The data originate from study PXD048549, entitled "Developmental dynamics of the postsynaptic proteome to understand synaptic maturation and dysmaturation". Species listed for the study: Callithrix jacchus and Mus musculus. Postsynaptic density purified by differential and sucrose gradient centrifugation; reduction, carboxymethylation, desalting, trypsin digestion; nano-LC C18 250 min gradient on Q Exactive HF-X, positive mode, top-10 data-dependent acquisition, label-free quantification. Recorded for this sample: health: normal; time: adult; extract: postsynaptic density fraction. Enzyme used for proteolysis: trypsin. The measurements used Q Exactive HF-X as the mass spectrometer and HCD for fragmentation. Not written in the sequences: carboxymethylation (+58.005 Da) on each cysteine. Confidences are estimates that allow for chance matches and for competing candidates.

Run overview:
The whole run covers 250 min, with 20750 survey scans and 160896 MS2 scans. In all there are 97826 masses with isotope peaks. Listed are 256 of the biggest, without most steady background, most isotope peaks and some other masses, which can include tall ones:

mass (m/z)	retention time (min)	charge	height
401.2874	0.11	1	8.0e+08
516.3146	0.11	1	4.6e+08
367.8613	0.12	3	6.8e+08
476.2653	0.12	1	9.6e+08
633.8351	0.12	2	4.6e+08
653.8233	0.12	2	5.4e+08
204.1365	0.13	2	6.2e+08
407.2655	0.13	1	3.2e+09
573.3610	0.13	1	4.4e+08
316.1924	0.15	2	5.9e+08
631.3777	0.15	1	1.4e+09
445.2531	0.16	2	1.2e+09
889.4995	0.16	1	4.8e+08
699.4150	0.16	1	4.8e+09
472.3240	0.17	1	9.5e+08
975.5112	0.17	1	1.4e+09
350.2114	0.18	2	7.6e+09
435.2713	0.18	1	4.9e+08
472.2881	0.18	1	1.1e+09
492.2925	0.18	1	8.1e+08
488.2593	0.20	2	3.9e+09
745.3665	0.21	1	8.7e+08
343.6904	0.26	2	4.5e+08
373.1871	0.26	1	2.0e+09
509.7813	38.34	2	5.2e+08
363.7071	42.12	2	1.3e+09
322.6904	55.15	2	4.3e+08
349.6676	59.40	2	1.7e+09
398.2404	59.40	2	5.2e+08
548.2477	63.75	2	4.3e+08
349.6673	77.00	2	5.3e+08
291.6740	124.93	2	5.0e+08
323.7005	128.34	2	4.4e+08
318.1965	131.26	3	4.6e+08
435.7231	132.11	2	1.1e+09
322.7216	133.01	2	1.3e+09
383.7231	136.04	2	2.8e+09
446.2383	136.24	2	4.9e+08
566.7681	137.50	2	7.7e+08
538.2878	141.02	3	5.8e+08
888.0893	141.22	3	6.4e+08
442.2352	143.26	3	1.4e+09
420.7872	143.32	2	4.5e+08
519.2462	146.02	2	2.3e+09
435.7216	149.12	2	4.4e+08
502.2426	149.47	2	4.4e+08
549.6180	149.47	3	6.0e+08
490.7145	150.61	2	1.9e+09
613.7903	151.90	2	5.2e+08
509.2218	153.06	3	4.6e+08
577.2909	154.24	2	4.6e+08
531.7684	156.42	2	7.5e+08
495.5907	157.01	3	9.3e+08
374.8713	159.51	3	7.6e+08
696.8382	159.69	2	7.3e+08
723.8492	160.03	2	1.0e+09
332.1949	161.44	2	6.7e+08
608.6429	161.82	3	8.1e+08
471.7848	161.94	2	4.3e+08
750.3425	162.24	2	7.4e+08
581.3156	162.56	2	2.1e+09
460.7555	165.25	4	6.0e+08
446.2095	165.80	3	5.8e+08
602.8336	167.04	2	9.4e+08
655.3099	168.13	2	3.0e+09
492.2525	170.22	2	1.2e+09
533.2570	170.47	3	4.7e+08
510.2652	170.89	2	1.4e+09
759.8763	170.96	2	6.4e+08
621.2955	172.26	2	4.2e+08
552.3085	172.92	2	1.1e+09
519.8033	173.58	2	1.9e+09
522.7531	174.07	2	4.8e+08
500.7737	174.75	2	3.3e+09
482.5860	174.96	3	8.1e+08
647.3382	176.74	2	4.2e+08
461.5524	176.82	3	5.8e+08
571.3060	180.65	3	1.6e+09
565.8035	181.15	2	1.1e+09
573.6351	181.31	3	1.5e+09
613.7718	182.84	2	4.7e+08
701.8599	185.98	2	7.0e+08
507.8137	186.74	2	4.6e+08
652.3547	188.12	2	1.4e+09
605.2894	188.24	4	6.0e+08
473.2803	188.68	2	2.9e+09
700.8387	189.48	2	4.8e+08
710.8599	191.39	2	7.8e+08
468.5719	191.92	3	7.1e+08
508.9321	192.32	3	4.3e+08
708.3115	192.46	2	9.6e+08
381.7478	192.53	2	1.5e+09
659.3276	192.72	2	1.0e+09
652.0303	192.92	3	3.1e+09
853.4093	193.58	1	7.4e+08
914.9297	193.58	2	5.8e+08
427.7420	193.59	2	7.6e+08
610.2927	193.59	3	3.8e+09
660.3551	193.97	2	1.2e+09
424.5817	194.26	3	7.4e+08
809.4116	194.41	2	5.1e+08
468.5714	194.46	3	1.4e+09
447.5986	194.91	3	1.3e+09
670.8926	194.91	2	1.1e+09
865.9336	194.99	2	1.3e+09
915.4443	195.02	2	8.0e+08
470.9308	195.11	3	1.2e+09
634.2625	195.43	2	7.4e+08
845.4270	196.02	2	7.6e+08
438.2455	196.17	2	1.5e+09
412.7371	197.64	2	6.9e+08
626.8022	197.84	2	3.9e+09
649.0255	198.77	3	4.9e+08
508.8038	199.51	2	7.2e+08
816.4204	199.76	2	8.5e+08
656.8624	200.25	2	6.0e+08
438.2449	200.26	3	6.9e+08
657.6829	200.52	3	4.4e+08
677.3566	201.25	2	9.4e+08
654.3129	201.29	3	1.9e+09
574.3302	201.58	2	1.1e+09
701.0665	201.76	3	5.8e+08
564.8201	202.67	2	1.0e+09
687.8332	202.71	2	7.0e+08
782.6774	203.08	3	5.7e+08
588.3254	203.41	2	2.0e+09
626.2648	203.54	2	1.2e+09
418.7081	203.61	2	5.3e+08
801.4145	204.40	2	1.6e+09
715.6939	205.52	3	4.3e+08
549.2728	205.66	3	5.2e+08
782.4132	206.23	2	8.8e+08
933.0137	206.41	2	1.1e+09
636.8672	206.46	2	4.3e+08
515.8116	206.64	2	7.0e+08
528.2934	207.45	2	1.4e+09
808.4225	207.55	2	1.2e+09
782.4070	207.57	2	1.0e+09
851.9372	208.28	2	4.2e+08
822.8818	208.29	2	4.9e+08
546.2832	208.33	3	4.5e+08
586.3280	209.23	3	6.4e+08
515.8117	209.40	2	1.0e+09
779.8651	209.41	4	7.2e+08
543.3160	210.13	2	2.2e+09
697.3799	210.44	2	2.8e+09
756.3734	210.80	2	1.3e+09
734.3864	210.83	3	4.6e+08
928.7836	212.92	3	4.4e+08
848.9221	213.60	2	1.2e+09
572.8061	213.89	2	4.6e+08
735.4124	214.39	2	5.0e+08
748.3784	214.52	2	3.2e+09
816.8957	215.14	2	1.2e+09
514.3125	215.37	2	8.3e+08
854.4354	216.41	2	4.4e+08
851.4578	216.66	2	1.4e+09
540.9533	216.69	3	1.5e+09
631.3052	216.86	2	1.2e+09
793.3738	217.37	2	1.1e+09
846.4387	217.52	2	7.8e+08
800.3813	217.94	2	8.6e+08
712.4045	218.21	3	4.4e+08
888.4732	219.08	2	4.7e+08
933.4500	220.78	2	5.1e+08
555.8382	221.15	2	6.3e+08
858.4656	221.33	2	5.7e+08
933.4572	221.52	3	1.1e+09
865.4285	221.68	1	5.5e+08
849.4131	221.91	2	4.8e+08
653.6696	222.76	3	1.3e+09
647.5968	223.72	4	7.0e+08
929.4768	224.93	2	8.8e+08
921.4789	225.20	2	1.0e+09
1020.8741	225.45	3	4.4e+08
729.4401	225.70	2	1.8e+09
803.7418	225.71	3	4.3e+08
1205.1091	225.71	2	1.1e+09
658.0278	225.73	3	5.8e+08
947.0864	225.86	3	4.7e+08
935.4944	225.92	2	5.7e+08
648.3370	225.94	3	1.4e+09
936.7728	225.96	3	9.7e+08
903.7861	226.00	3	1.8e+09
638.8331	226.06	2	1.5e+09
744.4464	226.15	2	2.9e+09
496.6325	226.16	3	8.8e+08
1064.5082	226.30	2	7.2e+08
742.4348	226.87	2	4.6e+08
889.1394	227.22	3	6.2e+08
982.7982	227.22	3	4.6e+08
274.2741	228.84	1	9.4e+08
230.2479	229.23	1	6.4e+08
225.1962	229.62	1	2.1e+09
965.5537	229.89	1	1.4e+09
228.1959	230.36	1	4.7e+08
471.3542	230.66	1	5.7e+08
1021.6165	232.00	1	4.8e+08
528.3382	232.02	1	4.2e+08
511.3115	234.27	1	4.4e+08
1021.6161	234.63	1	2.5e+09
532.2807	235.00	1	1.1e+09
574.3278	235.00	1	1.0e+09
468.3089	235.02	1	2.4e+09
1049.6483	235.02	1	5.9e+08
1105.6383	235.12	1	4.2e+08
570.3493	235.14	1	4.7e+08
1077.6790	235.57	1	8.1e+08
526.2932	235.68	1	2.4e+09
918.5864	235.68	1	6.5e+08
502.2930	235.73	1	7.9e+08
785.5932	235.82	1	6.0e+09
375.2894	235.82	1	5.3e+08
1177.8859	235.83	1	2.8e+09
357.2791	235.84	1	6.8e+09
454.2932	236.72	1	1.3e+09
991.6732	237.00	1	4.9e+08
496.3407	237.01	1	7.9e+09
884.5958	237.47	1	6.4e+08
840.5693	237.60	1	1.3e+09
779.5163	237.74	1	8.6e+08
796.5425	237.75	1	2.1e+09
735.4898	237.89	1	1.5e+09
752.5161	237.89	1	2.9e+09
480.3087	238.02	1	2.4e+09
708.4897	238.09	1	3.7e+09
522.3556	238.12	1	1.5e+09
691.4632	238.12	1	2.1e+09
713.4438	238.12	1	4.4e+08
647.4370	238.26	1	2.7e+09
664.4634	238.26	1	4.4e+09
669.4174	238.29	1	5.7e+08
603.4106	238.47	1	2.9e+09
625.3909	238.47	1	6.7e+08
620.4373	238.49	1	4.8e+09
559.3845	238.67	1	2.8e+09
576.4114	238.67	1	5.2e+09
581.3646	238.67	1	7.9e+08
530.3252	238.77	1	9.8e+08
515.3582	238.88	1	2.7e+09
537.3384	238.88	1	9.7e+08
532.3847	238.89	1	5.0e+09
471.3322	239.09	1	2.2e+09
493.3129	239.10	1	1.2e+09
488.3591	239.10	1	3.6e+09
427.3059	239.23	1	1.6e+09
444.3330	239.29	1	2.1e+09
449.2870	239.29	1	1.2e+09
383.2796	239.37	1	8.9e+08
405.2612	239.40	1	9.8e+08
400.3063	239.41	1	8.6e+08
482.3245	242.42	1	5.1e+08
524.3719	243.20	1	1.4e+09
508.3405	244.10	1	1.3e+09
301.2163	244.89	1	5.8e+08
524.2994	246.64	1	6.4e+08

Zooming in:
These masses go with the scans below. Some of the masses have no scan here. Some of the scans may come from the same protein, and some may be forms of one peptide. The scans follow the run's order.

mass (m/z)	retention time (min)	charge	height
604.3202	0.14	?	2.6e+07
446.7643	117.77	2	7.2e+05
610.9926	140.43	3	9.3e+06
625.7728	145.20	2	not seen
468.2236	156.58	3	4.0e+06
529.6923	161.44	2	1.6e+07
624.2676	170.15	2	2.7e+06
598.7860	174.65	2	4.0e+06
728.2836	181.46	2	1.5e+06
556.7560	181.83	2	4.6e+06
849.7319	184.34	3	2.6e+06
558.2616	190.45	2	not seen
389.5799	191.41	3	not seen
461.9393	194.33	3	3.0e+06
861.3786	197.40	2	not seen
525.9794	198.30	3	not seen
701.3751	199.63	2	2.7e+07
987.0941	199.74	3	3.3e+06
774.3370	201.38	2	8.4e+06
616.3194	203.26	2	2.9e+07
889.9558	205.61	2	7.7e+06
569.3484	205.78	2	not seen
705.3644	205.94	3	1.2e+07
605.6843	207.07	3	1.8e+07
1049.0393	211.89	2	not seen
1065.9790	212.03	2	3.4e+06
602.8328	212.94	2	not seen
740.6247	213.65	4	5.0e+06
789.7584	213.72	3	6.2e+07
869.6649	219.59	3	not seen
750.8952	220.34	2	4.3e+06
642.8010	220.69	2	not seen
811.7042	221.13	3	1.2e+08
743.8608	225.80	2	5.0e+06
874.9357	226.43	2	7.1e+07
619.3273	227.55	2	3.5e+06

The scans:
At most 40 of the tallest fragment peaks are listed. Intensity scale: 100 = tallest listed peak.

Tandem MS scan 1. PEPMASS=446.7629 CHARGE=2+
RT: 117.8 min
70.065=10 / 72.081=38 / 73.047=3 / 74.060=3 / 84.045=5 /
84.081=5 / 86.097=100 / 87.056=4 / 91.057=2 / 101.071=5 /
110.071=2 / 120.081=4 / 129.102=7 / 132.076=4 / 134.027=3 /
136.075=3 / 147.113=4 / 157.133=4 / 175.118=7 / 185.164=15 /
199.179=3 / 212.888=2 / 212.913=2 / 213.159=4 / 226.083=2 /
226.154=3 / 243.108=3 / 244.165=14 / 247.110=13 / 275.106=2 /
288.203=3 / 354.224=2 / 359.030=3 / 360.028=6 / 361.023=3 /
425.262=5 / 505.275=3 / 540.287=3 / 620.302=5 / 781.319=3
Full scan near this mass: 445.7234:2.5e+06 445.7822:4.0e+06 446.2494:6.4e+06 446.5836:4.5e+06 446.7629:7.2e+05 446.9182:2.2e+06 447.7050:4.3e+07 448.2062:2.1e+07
Fragment matches: none
Sequence: unidentified

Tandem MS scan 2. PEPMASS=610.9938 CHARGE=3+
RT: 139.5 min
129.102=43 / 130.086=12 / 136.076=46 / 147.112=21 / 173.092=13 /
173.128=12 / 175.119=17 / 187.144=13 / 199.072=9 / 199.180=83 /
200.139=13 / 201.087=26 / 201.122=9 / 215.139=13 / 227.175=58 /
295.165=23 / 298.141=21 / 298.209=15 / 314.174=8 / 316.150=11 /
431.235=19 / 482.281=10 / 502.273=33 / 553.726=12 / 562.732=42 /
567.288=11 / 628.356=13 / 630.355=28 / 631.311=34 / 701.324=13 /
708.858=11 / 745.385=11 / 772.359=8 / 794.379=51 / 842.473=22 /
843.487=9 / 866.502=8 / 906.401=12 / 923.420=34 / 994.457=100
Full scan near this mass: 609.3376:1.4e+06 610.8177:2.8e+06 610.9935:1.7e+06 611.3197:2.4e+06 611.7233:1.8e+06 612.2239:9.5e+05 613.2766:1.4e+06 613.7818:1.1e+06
Fragment matches:
129.102  y1-H2O
130.086  y1-NH3
147.112  y1
187.144  a2
200.139  y2-H2O
201.122  y2-NH3
215.139  b2
628.356  y12^2+
708.858  y13^2+
842.473  y8
Sequence: LTTVCPTSKPQTQGLAK, 90%
Source protein: Tyrosine-protein kinase (SRC, A0A5F4W7Z4)
Probably co-isolated: LLAEYEAGQAR [z=2] - y1 175.119, b2 227.175, y4 431.235, y5 502.273, y6 631.311, y7 794.379, y8 923.420, y9 994.457

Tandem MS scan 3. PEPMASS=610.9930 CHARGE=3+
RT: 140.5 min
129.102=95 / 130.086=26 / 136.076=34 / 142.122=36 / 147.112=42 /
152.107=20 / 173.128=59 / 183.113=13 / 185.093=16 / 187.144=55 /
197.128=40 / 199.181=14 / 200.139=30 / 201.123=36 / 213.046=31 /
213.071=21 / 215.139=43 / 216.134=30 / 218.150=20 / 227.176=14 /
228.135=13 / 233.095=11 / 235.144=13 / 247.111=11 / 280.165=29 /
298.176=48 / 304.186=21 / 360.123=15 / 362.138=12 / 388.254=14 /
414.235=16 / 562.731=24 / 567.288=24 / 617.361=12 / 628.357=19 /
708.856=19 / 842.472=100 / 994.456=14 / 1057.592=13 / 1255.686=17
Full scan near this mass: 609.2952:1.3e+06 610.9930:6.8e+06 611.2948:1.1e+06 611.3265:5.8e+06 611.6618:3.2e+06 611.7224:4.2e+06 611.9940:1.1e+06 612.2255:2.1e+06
The same precursor as scan 2. Shared peaks include scan 2's b2, y1, y8, y12^2+ and y13^2+.
Fragment matches:
129.102  y1-H2O
130.086  y1-NH3
147.112  y1
187.144  a2
197.128  b2-H2O
200.139  y2-H2O
201.123  y2-NH3
215.139  b2
216.134  int(SK)
218.150  y2
298.176  b3-H2O
360.123  int(CPT)
362.138  int(TVC)
388.254  y4
414.235  int(PTSK)
617.361  y6
628.357  y12^2+
708.856  y13^2+
842.472  y8
1057.592  y10
1255.686  y12
Sequence: LTTVCPTSKPQTQGLAK, 99%
Source protein: Tyrosine-protein kinase (SRC, A0A5F4W7Z4)

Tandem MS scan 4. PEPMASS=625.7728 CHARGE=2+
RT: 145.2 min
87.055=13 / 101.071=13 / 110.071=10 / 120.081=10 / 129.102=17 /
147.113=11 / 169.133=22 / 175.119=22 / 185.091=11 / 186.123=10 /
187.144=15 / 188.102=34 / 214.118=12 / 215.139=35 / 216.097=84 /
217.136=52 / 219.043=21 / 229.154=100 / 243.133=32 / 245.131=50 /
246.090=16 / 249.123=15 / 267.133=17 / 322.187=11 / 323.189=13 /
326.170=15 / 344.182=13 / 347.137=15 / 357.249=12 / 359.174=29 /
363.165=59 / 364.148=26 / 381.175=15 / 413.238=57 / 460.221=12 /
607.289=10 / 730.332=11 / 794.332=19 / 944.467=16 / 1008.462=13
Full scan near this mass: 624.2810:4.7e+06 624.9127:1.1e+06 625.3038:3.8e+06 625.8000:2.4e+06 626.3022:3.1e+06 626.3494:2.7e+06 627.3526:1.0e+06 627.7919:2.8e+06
Fragment matches:
87.055  immonium N
129.102  y1-H2O
147.113  y1
219.043  b2
357.249  y3
Sequence: CGVCNEATPIK, 90%
Source protein: Type 1 phosphatidylinositol 4,5-bisphosphate 4-phosphatase (Pip4p1, Q3TWL2, Mus musculus)

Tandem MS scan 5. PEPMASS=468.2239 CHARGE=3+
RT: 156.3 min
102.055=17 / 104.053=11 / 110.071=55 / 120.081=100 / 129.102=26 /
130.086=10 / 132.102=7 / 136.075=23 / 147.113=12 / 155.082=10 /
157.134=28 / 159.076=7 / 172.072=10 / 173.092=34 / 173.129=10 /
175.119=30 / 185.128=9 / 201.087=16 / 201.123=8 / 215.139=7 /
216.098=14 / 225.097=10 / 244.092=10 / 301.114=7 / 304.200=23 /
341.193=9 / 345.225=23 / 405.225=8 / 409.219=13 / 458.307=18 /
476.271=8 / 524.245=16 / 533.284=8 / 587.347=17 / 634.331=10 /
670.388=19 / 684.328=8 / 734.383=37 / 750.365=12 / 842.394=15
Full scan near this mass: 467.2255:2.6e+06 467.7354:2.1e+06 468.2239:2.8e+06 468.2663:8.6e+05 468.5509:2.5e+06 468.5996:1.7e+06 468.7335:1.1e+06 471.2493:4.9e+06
Fragment matches:
102.055  immonium E
110.071  immonium H
120.081  immonium F
129.102  y1-H2O
130.086  y1-NH3
147.113  y1
301.114  int(GNE)
341.193  y3
684.328  y6
842.394  y8
Sequence: FGNELSADDLGHK, 90%
Source protein: 1-phosphatidylinositol 4,5-bisphosphate phosphodiesterase (PLCB4, F7DT02)
Probably co-isolated: AEM(+15.99)ELGLR [z=2] - y1 175.119, b2 201.087, y3 345.225, y4 458.307, y5 587.347, y6 734.383

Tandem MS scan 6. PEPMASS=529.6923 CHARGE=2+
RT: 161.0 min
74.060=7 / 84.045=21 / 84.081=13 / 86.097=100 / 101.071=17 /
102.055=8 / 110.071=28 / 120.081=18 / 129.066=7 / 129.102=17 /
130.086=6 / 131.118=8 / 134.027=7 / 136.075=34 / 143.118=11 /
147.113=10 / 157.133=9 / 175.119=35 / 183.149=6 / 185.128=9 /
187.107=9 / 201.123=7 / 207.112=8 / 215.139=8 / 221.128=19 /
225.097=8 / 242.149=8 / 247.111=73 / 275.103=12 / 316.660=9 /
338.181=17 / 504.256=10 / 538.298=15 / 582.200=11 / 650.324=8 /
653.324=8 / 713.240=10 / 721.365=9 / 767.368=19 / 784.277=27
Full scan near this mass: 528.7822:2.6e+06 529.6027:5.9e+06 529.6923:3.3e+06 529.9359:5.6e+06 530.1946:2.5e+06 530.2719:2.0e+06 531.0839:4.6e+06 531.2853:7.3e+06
Fragment matches:
86.097  immonium L/I
134.027  a1
157.133  int(IA-CO)
175.119  y1
185.128  int(IA)
247.111  a2
275.103  b2
582.200  y4
713.240  y5
784.277  y6
Sequence: CIAMCMDR, 99%
Source protein: Mitochondrial import inner membrane translocase subunit (TIMM13, U3DE16)

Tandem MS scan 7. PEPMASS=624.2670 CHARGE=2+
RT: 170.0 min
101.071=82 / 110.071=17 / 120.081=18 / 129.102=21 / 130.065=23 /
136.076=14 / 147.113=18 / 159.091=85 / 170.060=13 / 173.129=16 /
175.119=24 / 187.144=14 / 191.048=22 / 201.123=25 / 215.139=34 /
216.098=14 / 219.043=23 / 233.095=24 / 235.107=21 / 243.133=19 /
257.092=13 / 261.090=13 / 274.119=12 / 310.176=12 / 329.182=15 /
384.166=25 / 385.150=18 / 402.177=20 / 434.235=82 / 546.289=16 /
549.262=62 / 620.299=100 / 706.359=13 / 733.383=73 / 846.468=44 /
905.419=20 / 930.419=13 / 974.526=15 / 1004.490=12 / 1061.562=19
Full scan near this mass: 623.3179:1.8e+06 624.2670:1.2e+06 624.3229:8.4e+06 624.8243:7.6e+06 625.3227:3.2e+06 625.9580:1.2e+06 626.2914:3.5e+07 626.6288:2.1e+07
Fragment matches:
120.081  immonium F
129.102  y1-H2O
136.076  immonium Y
147.113  y1
191.048  a2
219.043  b2
310.176  y2
930.419  y8
Sequence: GCVDDSGFVYK, 90%
Source protein: von Willebrand factor C domain-containing protein 2-like (Vwc2l, Q505H4, Mus musculus)

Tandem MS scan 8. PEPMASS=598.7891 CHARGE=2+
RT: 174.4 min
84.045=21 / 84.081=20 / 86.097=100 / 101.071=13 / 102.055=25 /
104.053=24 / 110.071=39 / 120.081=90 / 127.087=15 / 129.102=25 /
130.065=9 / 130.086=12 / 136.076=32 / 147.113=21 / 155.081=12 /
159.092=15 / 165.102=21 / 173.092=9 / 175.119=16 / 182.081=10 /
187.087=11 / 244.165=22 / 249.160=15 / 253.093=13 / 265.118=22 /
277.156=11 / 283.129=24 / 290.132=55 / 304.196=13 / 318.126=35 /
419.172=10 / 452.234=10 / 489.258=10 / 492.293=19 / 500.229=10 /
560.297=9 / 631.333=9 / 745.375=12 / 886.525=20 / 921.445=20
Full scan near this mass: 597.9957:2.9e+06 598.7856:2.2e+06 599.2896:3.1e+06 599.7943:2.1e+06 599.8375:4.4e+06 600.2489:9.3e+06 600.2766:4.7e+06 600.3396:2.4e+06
Fragment matches:
84.045  immonium E-H2O
101.071  immonium Q
102.055  immonium E
120.081  immonium F
175.119  y1
921.445  y8
Sequence: FQGFNVAEER, 60% / something else, 40%
Source protein: 1-phosphatidylinositol 4,5-bisphosphate phosphodiesterase (PLCB4, F7DT02), if the peptide is right

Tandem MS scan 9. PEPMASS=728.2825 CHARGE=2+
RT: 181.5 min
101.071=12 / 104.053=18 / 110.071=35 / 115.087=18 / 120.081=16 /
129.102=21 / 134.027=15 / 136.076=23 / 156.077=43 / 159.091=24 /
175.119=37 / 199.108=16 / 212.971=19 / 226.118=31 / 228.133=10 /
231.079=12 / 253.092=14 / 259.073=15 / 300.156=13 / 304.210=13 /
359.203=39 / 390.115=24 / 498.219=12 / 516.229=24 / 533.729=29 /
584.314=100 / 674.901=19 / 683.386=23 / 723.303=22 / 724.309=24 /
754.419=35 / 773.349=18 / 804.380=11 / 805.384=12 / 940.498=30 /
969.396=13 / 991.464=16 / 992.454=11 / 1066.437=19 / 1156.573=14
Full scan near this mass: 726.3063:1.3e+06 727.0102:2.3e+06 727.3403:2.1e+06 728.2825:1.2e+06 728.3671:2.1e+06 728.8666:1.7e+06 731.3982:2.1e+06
Fragment matches:
104.053  immonium M
110.071  immonium H
156.077  y1
390.115  b3
533.729  y9^2+
969.396  y8
Sequence: MPCPPECPESLH, 65% / something else, 35%
Source protein: Tyrosine-protein kinase (SRC, A0A5F4W7Z4), if the peptide is right

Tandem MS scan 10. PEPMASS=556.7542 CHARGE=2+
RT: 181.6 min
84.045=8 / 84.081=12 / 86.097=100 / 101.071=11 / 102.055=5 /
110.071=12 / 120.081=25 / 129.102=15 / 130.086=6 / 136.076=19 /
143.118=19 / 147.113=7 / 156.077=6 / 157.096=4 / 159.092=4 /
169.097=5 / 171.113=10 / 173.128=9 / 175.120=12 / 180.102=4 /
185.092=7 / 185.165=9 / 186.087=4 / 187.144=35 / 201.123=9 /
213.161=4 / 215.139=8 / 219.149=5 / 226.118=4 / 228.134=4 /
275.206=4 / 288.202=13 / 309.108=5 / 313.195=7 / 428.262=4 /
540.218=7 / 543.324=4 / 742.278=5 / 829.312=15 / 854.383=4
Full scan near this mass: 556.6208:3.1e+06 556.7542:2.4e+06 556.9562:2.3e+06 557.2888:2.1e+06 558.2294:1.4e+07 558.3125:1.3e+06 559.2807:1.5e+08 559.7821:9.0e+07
Fragment matches:
86.097  immonium L/I
120.081  immonium F
143.118  a2
171.113  b2
173.128  int(IS-CO)
175.120  y1
201.123  int(IS)
540.218  y4
742.278  y6
829.312  y7
Sequence: GLISSDGFCR, 99%
Source protein: 1-phosphatidylinositol 4,5-bisphosphate phosphodiesterase (PLCB4, F7DT02)

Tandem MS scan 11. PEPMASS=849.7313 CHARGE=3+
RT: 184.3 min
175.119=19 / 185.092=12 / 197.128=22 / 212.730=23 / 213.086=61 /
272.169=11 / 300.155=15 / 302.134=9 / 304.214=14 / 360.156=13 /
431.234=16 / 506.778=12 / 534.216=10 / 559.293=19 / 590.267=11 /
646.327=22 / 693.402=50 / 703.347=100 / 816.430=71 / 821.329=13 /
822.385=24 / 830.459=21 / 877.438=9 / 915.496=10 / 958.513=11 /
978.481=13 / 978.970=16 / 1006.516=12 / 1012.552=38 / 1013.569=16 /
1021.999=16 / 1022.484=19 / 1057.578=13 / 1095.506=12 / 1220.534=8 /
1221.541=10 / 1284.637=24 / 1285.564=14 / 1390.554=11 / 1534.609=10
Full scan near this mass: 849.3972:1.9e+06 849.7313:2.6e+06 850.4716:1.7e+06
Fragment matches:
175.119  y1
185.092  int(SP)
197.128  int(PV)
213.086  int(PD)
360.156  int(PDF)
431.234  y5
506.778  y12^2+
534.216  int(PDFSS)
559.293  y7
646.327  y8
703.347  y9
816.430  y10
877.438  y18^2+
915.496  y11
978.481  y20^2+
1012.552  y12
1021.999  y21^2+
1095.506  y22^2+
1534.609  b14
Sequence: GSPDFSSDEEREPTPVLGSGAGAAGR at M+1, 90%
Source protein: Thymopoietin (TMPO, F6YNR4)

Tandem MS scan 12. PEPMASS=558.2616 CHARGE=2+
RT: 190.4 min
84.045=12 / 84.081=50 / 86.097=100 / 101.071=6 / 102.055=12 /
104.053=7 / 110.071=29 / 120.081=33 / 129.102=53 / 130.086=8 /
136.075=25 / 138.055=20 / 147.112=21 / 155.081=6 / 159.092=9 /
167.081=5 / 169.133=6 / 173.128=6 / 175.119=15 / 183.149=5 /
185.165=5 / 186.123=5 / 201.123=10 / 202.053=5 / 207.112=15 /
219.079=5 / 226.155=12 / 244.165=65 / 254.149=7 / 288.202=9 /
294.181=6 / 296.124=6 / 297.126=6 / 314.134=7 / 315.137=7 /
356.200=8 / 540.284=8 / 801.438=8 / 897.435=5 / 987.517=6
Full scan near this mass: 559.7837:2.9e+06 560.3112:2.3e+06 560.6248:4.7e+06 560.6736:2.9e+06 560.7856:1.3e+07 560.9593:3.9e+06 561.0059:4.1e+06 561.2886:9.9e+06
Fragment matches:
84.081  immonium K-NH3
86.097  immonium L/I
104.053  immonium M
120.081  immonium F
129.102  y1-H2O
130.086  y1-NH3
147.112  y1
155.081  b2-CH4SO
219.079  b2
294.181  y2
897.435  y7
Sequence: AM(+15.99)CTDILFK, 90%
Source protein: 1-phosphatidylinositol 4,5-bisphosphate phosphodiesterase (PLCB4, F7DT02)

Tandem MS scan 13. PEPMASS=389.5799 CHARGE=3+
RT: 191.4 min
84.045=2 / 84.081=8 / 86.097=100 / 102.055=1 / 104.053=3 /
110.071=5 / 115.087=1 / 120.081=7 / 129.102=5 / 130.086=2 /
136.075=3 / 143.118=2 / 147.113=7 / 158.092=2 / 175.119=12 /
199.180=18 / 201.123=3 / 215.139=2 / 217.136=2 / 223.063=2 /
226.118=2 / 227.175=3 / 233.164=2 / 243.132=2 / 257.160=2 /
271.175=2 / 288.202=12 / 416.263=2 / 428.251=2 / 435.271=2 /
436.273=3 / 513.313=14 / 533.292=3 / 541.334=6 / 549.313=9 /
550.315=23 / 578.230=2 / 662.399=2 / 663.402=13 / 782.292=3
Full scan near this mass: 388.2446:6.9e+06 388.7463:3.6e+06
Fragment matches:
84.045  immonium E-H2O
84.081  immonium K-NH3
86.097  immonium L/I
102.055  immonium E
158.092  y1-NH3
175.119  y1
199.180  int(LI-CO)
215.139  int(IE-CO)
226.118  int(PQ)
227.175  int(LI)
243.132  int(IE)
257.160  y4^2+
271.175  b5^2+
288.202  y2
416.263  y3
428.251  b4
513.313  y4
541.334  b5
Sequence: KGIELIPQIR, 99%
Source protein: 1-phosphatidylinositol 4,5-bisphosphate phosphodiesterase (PLCB4, F7DT02)

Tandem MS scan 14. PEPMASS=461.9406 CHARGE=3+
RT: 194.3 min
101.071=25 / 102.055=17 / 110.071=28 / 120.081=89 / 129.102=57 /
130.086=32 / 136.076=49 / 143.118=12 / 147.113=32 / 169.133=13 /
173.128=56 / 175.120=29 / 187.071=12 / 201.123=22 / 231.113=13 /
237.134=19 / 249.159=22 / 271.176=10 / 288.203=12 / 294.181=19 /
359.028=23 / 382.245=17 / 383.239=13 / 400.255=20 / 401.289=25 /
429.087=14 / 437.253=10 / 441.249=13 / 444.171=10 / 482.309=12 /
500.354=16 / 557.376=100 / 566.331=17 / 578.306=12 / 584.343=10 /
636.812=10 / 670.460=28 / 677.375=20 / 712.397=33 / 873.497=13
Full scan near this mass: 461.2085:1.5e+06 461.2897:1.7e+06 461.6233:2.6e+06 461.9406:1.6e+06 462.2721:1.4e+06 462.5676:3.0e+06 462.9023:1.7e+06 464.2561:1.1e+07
Fragment matches:
110.071  immonium H
129.102  y1-H2O
130.086  y1-NH3
136.076  immonium Y
147.113  y1
173.128  a2
201.123  b2
Sequence: SLYLGPALIHTAK, 60% / something else, 40%
Source protein: Succinate dehydrogenase cytochrome b560 subunit, mitochondrial (SDHC, F7ICW3), if the peptide is right

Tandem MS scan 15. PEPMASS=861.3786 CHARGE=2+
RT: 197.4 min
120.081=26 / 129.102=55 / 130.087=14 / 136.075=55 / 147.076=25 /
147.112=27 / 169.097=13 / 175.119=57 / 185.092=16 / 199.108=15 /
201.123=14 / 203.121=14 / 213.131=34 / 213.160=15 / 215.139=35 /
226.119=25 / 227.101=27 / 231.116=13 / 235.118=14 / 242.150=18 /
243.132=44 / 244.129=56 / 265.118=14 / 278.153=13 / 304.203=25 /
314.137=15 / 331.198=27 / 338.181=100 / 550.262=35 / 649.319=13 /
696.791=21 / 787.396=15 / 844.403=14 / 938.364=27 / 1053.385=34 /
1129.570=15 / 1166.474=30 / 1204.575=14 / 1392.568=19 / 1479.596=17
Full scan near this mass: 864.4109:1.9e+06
Fragment matches:
175.119  y1
215.139  a2
243.132  b2
696.791  y11^2+
938.364  y7
1053.385  y8
1166.474  y9
1392.568  y11
1479.596  y12
Sequence: IESPELDCEEGWTR, 90%
Source protein: Interferon induced protein with tetratricopeptide repeats 3 (IFIT3, F7IHZ9)

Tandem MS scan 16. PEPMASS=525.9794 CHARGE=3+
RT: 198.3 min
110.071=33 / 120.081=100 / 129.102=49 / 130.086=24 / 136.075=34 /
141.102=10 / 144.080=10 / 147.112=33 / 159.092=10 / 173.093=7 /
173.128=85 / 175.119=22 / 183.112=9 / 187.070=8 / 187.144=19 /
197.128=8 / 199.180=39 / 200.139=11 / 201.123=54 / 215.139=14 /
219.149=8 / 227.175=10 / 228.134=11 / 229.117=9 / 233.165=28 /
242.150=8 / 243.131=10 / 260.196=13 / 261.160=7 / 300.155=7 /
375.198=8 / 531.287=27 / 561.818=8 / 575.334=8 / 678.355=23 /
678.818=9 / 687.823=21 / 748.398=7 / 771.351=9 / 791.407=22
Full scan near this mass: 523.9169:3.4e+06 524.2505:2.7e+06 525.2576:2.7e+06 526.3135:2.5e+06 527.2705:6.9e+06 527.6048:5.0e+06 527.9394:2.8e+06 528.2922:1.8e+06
Fragment matches:
110.071  immonium H
129.102  y1-H2O
130.086  y1-NH3
147.112  y1
187.144  y3^2+
199.180  a2
227.175  b2
260.196  y2
561.818  y9^2+
Sequence: LLNLHENQIQIIK, 90%
Source protein: Leucine-rich repeat-containing protein 4C (Lrrc4c, Q8C031, Mus musculus)

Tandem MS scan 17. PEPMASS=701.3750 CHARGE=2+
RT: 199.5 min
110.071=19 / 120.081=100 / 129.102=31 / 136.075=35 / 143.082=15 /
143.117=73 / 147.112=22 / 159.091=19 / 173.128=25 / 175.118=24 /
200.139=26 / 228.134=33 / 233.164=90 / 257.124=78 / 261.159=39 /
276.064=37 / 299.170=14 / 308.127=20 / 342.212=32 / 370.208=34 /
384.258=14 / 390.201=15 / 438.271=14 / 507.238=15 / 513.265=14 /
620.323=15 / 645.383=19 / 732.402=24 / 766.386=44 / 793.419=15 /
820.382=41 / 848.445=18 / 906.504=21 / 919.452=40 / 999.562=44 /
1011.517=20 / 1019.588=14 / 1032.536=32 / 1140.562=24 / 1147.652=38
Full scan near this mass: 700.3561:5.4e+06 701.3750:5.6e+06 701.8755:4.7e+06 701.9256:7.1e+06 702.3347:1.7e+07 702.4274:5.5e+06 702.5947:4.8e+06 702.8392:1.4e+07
Fragment matches:
129.102  y1-H2O
143.082  b2
147.112  y1
257.124  b3
299.170  int(ANI)
308.127  y2
342.212  a4
370.208  b4
820.382  y7
919.452  y8
1032.536  y9
Sequence: AANILVGENLVCK, 99%
Source protein: Tyrosine-protein kinase (SRC, A0A5F4W7Z4)

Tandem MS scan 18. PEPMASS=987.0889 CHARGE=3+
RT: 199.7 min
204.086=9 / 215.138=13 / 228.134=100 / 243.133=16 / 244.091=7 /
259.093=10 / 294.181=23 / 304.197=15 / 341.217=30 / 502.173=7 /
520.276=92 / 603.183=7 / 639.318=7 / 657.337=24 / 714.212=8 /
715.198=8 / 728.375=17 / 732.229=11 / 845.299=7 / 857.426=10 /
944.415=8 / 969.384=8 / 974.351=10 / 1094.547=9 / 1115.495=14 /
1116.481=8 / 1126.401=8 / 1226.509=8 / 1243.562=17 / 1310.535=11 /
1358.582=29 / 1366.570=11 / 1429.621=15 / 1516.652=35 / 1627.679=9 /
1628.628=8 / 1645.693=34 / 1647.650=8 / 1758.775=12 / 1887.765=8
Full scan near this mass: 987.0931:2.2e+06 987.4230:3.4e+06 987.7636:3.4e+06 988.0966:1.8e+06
Fragment matches:
215.138  int(LE-CO)
228.134  b2
243.133  int(LE)
244.091  int(NE)
259.093  int(EE)
294.181  y2
341.217  b3
520.276  y4
639.318  y5-H2O
657.337  y5
728.375  y6
944.415  y16^2+
1115.495  y9
1243.562  y10
1358.582  y11
1366.570  y23^2+
1429.621  y12
1516.652  y13
1627.679  y14-H2O
1645.693  y14
1758.775  y15
Sequence: NILEDDNEEEIESADQEEEAHPEFK, 99%
Source protein: 1-phosphatidylinositol 4,5-bisphosphate phosphodiesterase (PLCB4, F7DT02)

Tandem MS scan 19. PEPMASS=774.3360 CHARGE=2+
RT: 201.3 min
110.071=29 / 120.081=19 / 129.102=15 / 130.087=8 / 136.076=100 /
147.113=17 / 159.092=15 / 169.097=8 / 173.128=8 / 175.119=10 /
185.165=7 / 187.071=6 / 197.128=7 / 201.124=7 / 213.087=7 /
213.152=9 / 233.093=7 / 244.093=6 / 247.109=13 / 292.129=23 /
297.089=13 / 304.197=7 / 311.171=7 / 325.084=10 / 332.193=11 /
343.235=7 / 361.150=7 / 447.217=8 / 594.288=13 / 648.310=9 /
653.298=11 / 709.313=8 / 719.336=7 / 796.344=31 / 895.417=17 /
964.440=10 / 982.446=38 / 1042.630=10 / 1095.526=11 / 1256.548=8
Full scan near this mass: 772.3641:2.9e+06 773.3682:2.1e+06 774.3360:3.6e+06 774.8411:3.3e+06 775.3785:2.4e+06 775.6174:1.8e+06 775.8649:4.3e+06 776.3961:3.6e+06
Fragment matches:
120.081  immonium F
129.102  y1-H2O
130.087  y1-NH3
136.076  immonium Y
147.113  y1
201.124  y2-NH3
292.129  b3
297.089  int(YC-CO)
325.084  int(YC)
332.193  y3
447.217  y4
594.288  y5
709.313  y6
796.344  y7
895.417  y8
964.440  y9-H2O
982.446  y9
1095.526  y10
1256.548  y11
Sequence: GAYCLSVSDFDNAK, 99%
Source protein: Tyrosine-protein kinase (SRC, A0A5F4W7Z4)

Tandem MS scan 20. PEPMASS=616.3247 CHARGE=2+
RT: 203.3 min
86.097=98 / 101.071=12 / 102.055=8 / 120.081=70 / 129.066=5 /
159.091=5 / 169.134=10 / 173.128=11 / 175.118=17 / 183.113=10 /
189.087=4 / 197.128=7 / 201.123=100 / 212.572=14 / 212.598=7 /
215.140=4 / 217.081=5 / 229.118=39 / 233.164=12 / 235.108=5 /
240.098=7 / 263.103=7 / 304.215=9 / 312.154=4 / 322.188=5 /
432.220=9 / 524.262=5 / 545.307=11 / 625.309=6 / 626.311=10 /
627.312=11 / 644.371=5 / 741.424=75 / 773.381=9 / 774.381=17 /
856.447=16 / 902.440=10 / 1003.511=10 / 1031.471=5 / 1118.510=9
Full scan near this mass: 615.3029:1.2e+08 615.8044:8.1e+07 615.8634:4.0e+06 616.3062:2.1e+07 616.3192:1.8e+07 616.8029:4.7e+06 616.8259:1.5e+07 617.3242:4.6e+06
Fragment matches:
86.097  immonium L/I
101.071  immonium Q
120.081  immonium F
175.118  y1
201.123  a2
229.118  b2
235.108  int(FD-CO)
263.103  int(FD)
644.371  y5
741.424  y6
856.447  y7
1003.511  y8
Sequence: DLFDPIIQDR, 65% / something else, 35%
Source protein: Creatine kinase M-type (Ckm, P07310, Mus musculus), if the peptide is right

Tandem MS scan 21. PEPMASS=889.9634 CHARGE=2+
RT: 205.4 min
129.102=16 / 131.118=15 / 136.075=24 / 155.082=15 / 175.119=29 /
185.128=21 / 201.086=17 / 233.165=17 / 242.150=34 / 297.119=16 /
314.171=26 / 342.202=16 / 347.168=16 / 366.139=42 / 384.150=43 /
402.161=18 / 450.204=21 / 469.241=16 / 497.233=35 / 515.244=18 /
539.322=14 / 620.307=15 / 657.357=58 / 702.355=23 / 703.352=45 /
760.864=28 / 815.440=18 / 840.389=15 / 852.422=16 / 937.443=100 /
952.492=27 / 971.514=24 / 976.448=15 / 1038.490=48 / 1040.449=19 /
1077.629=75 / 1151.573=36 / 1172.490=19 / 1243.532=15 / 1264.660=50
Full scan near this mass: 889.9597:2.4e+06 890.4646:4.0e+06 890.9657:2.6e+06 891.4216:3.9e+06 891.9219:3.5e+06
Fragment matches:
129.102  y1-H2O
136.075  immonium Y
155.082  int(PG)
201.086  b2
297.119  b3-H2O
384.150  b4-H2O
402.161  b4
450.204  y4
497.233  b5-H2O
515.244  b5
620.307  y6
840.389  y8
937.443  y9
1038.490  y10
1151.573  y11
1264.660  y12
Sequence: EANSIIITPGYGLCAAK, 90%
Source protein: NAD(P) transhydrogenase, mitochondrial (NNT, F7HV59)

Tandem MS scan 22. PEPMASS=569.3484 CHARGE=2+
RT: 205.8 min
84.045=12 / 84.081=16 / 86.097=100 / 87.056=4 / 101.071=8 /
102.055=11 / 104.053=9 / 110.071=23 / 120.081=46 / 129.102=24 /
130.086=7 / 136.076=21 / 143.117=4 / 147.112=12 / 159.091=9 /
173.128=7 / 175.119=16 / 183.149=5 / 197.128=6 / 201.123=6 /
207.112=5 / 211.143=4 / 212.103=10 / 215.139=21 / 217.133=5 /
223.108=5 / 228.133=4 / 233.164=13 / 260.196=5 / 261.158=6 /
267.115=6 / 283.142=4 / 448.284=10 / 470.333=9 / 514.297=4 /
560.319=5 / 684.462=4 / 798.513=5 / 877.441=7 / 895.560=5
Fragment matches:
84.045  immonium E-H2O
84.081  immonium K-NH3
86.097  immonium L/I
87.056  immonium N
102.055  a1
129.102  y1-H2O
130.086  y1-NH3
147.112  y1
215.139  a2
260.196  y2
448.284  y8^2+
470.333  y4
684.462  y6
798.513  y7
895.560  y8
Sequence: EIPNLTPLIK, 99%
Source protein: Leucine-rich repeat-containing protein 4C (Lrrc4c, Q8C031, Mus musculus)

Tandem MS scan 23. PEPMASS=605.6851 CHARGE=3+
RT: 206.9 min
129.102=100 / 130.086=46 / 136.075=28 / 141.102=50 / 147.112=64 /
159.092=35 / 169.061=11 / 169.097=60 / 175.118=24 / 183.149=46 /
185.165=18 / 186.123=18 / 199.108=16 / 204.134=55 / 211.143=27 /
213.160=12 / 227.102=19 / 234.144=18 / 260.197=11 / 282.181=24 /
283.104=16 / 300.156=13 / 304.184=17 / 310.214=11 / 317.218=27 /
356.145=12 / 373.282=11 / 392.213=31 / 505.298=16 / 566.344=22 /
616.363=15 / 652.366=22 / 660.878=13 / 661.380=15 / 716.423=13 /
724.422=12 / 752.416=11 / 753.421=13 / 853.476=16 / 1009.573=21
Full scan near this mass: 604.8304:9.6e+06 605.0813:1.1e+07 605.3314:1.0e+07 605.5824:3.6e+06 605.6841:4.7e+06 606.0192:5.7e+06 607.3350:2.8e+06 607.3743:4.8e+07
Fragment matches:
129.102  y1-H2O
130.086  y1-NH3
141.102  a2
147.112  y1
169.097  b2
260.197  y2
282.181  b3
310.214  int(PIV)
373.282  y3
652.366  y12-NH3^2+
660.878  y12^2+
661.380  y12^2+ isotope
716.423  y6
853.476  y7
1009.573  y9
Sequence: APIVNPTLGVHEVDLLK, 99%
Source protein: NAD(P) transhydrogenase, mitochondrial (NNT, F7HV59)

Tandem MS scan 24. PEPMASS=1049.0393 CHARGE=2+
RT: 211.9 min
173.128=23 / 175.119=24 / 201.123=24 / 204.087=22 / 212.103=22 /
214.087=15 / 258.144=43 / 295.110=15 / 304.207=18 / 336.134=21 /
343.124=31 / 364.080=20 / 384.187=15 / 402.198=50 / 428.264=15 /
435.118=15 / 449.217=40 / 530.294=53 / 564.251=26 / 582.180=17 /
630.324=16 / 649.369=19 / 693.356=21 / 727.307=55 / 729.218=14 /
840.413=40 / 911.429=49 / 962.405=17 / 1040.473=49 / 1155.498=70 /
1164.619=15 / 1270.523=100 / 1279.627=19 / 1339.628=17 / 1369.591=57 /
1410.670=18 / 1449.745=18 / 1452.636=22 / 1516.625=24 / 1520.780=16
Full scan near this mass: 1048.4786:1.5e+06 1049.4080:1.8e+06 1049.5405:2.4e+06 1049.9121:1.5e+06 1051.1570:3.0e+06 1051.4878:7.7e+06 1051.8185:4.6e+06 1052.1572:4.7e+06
Fragment matches:
173.128  a2
201.123  b2
258.144  b3
384.187  y4-H2O
402.198  y4
530.294  y5
630.324  b7-H2O
649.369  int(PIFYK)
693.356  y6
840.413  y7
1164.619  y10
1279.627  y11
1449.745  y13
1520.780  y14
Sequence: SLGVGYAAVDNPIFYKPNTA, 99%
Source protein: NAD(P) transhydrogenase, mitochondrial (NNT, F7HV59)

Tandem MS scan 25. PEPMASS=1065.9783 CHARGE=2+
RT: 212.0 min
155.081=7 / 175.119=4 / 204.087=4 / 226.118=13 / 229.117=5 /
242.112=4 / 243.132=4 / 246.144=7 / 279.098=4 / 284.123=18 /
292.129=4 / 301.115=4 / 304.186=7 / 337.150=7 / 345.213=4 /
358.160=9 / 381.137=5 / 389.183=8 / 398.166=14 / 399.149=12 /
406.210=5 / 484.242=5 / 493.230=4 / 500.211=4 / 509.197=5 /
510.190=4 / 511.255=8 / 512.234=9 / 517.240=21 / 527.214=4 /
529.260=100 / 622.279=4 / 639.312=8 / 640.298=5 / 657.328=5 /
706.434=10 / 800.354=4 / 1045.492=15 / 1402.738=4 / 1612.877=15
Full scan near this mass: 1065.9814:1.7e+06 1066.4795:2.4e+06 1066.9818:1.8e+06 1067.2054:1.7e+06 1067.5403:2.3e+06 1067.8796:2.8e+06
Fragment matches:
155.081  int(PG)
226.118  int(PQ)
229.117  y2-NH3
243.132  b2
246.144  y2
279.098  int(DY)
284.123  int(PGE)
292.129  int(QY)
301.115  int(GEN)
358.160  b3
389.183  int(PQY)
398.166  int(PGEN)
512.234  y5-NH3
517.240  int(PQYQ)
527.214  int(DYFT)
529.260  y5
639.312  y6-H2O
640.298  y6-NH3
1045.492  y9
Sequence: LEDYFTSTEPQYQPGENL, 90%
Source protein: Tyrosine-protein kinase (SRC, A0A5F4W7Z4)

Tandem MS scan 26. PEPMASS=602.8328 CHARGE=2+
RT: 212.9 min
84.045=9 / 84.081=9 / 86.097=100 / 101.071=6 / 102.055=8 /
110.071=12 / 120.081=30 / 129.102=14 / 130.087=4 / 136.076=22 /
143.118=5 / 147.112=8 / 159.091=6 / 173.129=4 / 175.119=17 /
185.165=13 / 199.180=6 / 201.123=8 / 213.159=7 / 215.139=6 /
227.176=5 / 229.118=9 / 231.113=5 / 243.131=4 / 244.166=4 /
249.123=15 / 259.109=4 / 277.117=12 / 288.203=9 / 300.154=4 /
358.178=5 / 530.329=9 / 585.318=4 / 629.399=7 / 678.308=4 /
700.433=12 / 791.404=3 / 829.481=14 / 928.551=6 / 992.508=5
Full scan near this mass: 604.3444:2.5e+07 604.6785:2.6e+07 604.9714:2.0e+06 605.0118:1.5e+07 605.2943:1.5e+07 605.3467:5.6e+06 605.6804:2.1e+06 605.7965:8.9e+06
Fragment matches: none
Sequence: not identified

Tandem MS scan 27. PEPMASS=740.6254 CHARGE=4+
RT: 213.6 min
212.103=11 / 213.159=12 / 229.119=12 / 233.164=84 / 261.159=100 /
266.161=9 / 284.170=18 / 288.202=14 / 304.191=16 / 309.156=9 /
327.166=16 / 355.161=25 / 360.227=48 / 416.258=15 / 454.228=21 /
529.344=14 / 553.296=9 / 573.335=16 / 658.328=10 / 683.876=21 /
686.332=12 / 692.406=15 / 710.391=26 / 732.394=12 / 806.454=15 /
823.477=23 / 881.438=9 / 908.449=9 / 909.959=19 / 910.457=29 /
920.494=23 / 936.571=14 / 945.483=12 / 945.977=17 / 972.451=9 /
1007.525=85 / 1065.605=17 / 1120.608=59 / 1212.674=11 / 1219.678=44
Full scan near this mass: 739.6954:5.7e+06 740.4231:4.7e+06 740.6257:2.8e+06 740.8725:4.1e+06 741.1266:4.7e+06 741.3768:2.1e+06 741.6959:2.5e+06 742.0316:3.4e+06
Fragment matches:
266.161  y2-H2O
284.170  y2
355.161  b4-H2O
454.228  b5-H2O
553.296  b6-H2O
686.332  b7
881.438  y15^2+
909.959  y16^2+
910.457  y16^2+ isotope
945.483  y17^2+
945.977  y17^2+ isotope
Sequence: EGSVVVDLAAEAGGNFETTRPGELYIHK, 60% / something else, 40%
Source protein: NAD(P) transhydrogenase, mitochondrial (NNT, F7HV59), if the peptide is right
Probably co-isolated: FIVLSNNYLQIR [z=2] - b2 261.159, y2 288.202, b3 360.227, y3 416.258, y4 529.344, y5 692.406, y7 920.494, y8 1007.525, y9 1120.608, y10 1219.678

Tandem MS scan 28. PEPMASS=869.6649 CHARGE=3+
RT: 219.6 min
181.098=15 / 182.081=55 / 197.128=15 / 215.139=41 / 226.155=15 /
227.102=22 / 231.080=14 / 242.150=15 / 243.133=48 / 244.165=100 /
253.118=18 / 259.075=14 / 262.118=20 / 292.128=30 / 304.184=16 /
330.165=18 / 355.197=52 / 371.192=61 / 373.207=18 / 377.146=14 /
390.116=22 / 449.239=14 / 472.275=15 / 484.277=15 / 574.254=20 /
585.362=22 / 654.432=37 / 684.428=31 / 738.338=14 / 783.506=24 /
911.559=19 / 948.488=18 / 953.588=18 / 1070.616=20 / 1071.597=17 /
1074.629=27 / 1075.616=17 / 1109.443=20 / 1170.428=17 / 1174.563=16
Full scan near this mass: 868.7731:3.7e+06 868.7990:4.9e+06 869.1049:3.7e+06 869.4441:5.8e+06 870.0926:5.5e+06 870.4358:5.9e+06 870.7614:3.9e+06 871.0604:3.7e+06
Fragment matches:
390.116  b3
1109.443  y17^2+
1170.428  y8
Sequence: MPCPPECPESLHDLMCQCWR, 60% / something else, 40%
Source protein: Tyrosine-protein kinase (SRC, A0A5F4W7Z4), if the peptide is right

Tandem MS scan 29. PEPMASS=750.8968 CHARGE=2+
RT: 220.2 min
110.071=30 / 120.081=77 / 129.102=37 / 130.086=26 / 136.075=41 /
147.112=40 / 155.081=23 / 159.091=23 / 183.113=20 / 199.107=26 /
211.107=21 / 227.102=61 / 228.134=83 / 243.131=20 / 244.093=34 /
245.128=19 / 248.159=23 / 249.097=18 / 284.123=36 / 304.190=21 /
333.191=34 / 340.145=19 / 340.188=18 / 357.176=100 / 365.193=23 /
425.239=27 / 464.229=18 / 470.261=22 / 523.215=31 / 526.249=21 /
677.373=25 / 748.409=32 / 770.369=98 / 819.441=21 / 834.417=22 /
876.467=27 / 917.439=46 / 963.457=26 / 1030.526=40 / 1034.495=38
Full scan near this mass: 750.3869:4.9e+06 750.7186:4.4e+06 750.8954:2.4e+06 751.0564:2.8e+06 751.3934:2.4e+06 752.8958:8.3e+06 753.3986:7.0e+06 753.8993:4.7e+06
Fragment matches:
120.081  immonium F
129.102  y1-H2O
130.086  y1-NH3
136.075  immonium Y
147.112  y1
211.107  b2-NH3
228.134  b2
243.131  int(EI)
244.093  int(NE)
245.128  int(FP)
248.159  y2
340.145  b3-NH3
357.176  b3
470.261  b4
523.215  int(PFYD)
526.249  y4
770.369  y6
917.439  y7
1030.526  y8
Sequence: LNEILFPFYDTK at M+1, 99%
Source protein: 1-phosphatidylinositol 4,5-bisphosphate phosphodiesterase (PLCB4, F7DT02)

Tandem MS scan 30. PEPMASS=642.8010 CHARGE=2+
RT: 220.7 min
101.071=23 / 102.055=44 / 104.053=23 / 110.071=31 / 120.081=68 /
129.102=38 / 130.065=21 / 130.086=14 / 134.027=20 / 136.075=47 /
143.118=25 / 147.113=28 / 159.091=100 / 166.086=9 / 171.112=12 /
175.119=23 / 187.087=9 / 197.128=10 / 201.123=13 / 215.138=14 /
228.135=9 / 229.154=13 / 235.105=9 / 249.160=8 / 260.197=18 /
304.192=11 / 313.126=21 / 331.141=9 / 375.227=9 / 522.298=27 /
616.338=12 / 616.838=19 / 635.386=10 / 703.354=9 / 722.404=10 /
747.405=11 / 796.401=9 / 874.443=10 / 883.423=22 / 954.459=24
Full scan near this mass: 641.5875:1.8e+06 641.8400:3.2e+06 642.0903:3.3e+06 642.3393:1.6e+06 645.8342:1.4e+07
Fragment matches:
120.081  immonium F
129.102  y1-H2O
130.086  y1-NH3
147.113  y1
159.091  immonium W
201.123  int(SI)
260.197  y2
313.126  b3-H2O
331.141  b3
375.227  y3
522.298  y4
722.404  y6
883.423  y7
954.459  y8
Sequence: GSWACSIFDLK, 99%
Source protein: Dedicator of cytokinesis protein 7 (Dock7, Q8R1A4, Mus musculus)

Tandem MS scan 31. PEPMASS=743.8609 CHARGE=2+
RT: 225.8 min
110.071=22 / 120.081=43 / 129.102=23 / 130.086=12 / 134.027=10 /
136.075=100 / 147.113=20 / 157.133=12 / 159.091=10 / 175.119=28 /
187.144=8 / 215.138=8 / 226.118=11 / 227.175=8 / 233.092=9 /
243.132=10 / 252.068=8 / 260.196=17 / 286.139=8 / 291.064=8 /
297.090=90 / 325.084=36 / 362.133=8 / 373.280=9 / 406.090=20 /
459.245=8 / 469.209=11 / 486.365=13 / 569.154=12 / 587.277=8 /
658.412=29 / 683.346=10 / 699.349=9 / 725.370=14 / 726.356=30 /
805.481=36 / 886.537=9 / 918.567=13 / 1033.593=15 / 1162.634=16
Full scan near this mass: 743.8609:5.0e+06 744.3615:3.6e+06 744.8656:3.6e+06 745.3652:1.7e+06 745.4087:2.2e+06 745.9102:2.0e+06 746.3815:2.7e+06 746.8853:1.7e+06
Fragment matches:
120.081  immonium F
129.102  y1-H2O
130.086  y1-NH3
136.075  immonium Y
147.113  y1
227.175  int(LL)
260.196  y2
286.139  int(GDL)
291.064  int(CE)
297.090  a2
325.084  b2
373.280  y3
406.090  int(CED)
486.365  y4
569.154  b4
658.412  y6
805.481  y7
918.567  y8
1033.593  y9
1162.634  y10
Sequence: YCEDLFGDLLLK, 99%
Source protein: 1-phosphatidylinositol 4,5-bisphosphate phosphodiesterase (PLCB4, F7DT02)

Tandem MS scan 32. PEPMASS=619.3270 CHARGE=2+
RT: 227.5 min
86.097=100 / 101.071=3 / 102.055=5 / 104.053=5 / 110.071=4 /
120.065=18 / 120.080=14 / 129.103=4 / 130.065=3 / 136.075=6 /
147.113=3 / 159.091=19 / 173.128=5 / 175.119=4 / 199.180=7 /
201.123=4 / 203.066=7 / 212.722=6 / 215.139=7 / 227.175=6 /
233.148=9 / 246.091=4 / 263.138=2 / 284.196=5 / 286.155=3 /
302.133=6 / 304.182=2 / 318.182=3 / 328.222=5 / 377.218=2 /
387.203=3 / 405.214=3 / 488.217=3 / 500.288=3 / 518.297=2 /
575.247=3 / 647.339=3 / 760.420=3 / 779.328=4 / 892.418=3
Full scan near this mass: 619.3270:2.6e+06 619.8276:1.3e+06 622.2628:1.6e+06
Fragment matches:
86.097  immonium L/I
102.055  y1-H2O
120.065  y1
120.080  immonium F
159.091  immonium W
199.180  int(IL-CO)
203.066  b2
215.139  y2-H2O
227.175  int(IL)
233.148  y2
284.196  int(GIL)
286.155  int(VW)
302.133  b3
318.182  int(FGI)
328.222  y3-H2O
405.214  int(SFGI)
488.217  b4
575.247  b5
779.328  b7
892.418  b8
Sequence: SDVWSFGILLT, 99%
Source protein: Tyrosine-protein kinase (SRC, A0A5F4W7Z4) (or a close relative)

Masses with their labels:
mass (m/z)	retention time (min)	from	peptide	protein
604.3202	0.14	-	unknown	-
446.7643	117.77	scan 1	unknown	-
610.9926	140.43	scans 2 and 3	LTTVCPTSKPQTQGLAK	SRC
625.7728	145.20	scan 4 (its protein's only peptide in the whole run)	CGVCNEATPIK	Pip4p1 (rests on one peptide)
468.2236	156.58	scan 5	FGNELSADDLGHK	PLCB4
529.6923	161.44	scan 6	CIAMCMDR	TIMM13
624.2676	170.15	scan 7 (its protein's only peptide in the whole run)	GCVDDSGFVYK	Vwc2l (rests on one peptide)
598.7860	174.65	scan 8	FQGFNVAEER (uncertain)	PLCB4, if the peptide is right
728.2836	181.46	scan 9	MPCPPECPESLH (uncertain)	SRC, if the peptide is right
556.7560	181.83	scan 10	GLISSDGFCR	PLCB4
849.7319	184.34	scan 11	GSPDFSSDEEREPTPVLGSGAGAAGR at M+1	TMPO
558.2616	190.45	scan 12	AM(+15.99)CTDILFK	PLCB4
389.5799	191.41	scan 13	KGIELIPQIR	PLCB4
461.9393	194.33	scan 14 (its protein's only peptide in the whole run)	SLYLGPALIHTAK (uncertain)	SDHC, if the peptide is right (rests on one peptide)
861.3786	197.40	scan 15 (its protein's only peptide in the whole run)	IESPELDCEEGWTR	IFIT3 (rests on one peptide)
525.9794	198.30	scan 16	LLNLHENQIQIIK	Lrrc4c
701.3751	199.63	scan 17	AANILVGENLVCK	SRC
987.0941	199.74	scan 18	NILEDDNEEEIESADQEEEAHPEFK	PLCB4
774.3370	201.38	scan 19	GAYCLSVSDFDNAK	SRC
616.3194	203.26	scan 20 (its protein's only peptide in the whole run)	DLFDPIIQDR (uncertain)	Ckm, if the peptide is right (rests on one peptide)
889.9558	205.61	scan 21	EANSIIITPGYGLCAAK	NNT
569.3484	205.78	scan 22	EIPNLTPLIK	Lrrc4c
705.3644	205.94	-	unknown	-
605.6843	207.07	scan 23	APIVNPTLGVHEVDLLK	NNT
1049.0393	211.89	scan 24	SLGVGYAAVDNPIFYKPNTA	NNT
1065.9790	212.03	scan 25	LEDYFTSTEPQYQPGENL	SRC
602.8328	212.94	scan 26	unknown	-
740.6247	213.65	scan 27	EGSVVVDLAAEAGGNFETTRPGELYIHK (uncertain)	NNT, if the peptide is right
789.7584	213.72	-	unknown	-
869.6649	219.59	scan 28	MPCPPECPESLHDLMCQCWR (uncertain)	SRC, if the peptide is right
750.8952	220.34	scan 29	LNEILFPFYDTK at M+1	PLCB4
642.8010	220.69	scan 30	GSWACSIFDLK	Dock7
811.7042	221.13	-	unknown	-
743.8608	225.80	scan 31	YCEDLFGDLLLK	PLCB4
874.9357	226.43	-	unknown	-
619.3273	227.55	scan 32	SDVWSFGILLT	SRC (or a close relative)

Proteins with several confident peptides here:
- Scans 2, 3, 17, 19, 25 and 32: 5 peptides of Tyrosine-protein kinase (SRC, A0A5F4W7Z4). These scans cover residues 202-215, 261-277, 409-421, 463-473 and 536-553 of its 553 residues. 1 of the peptides could also come from a close relative. Scans 9 and 28 may belong here too.
- Scans 5, 10, 12, 13, 18, 29 and 31: 7 peptides of 1-phosphatidylinositol 4,5-bisphosphate phosphodiesterase (PLCB4, F7DT02). These scans cover residues 255-266, 285-294, 378-386, 423-434, 491-528 and 921-930 of its 1209 residues. Scan 8 may belong here too.
- Scans 16 and 22: 2 peptides of Leucine-rich repeat-containing protein 4C (Lrrc4c, Q8C031, Mus musculus). These scans cover residues 80-92 and 211-220 of its 640 residues.
- Scans 21, 23 and 24: 3 peptides of NAD(P) transhydrogenase, mitochondrial (NNT, F7HV59). These scans cover residues 130-146, 923-939 and 1044-1063 of its 1092 residues. Scan 27 may belong here too.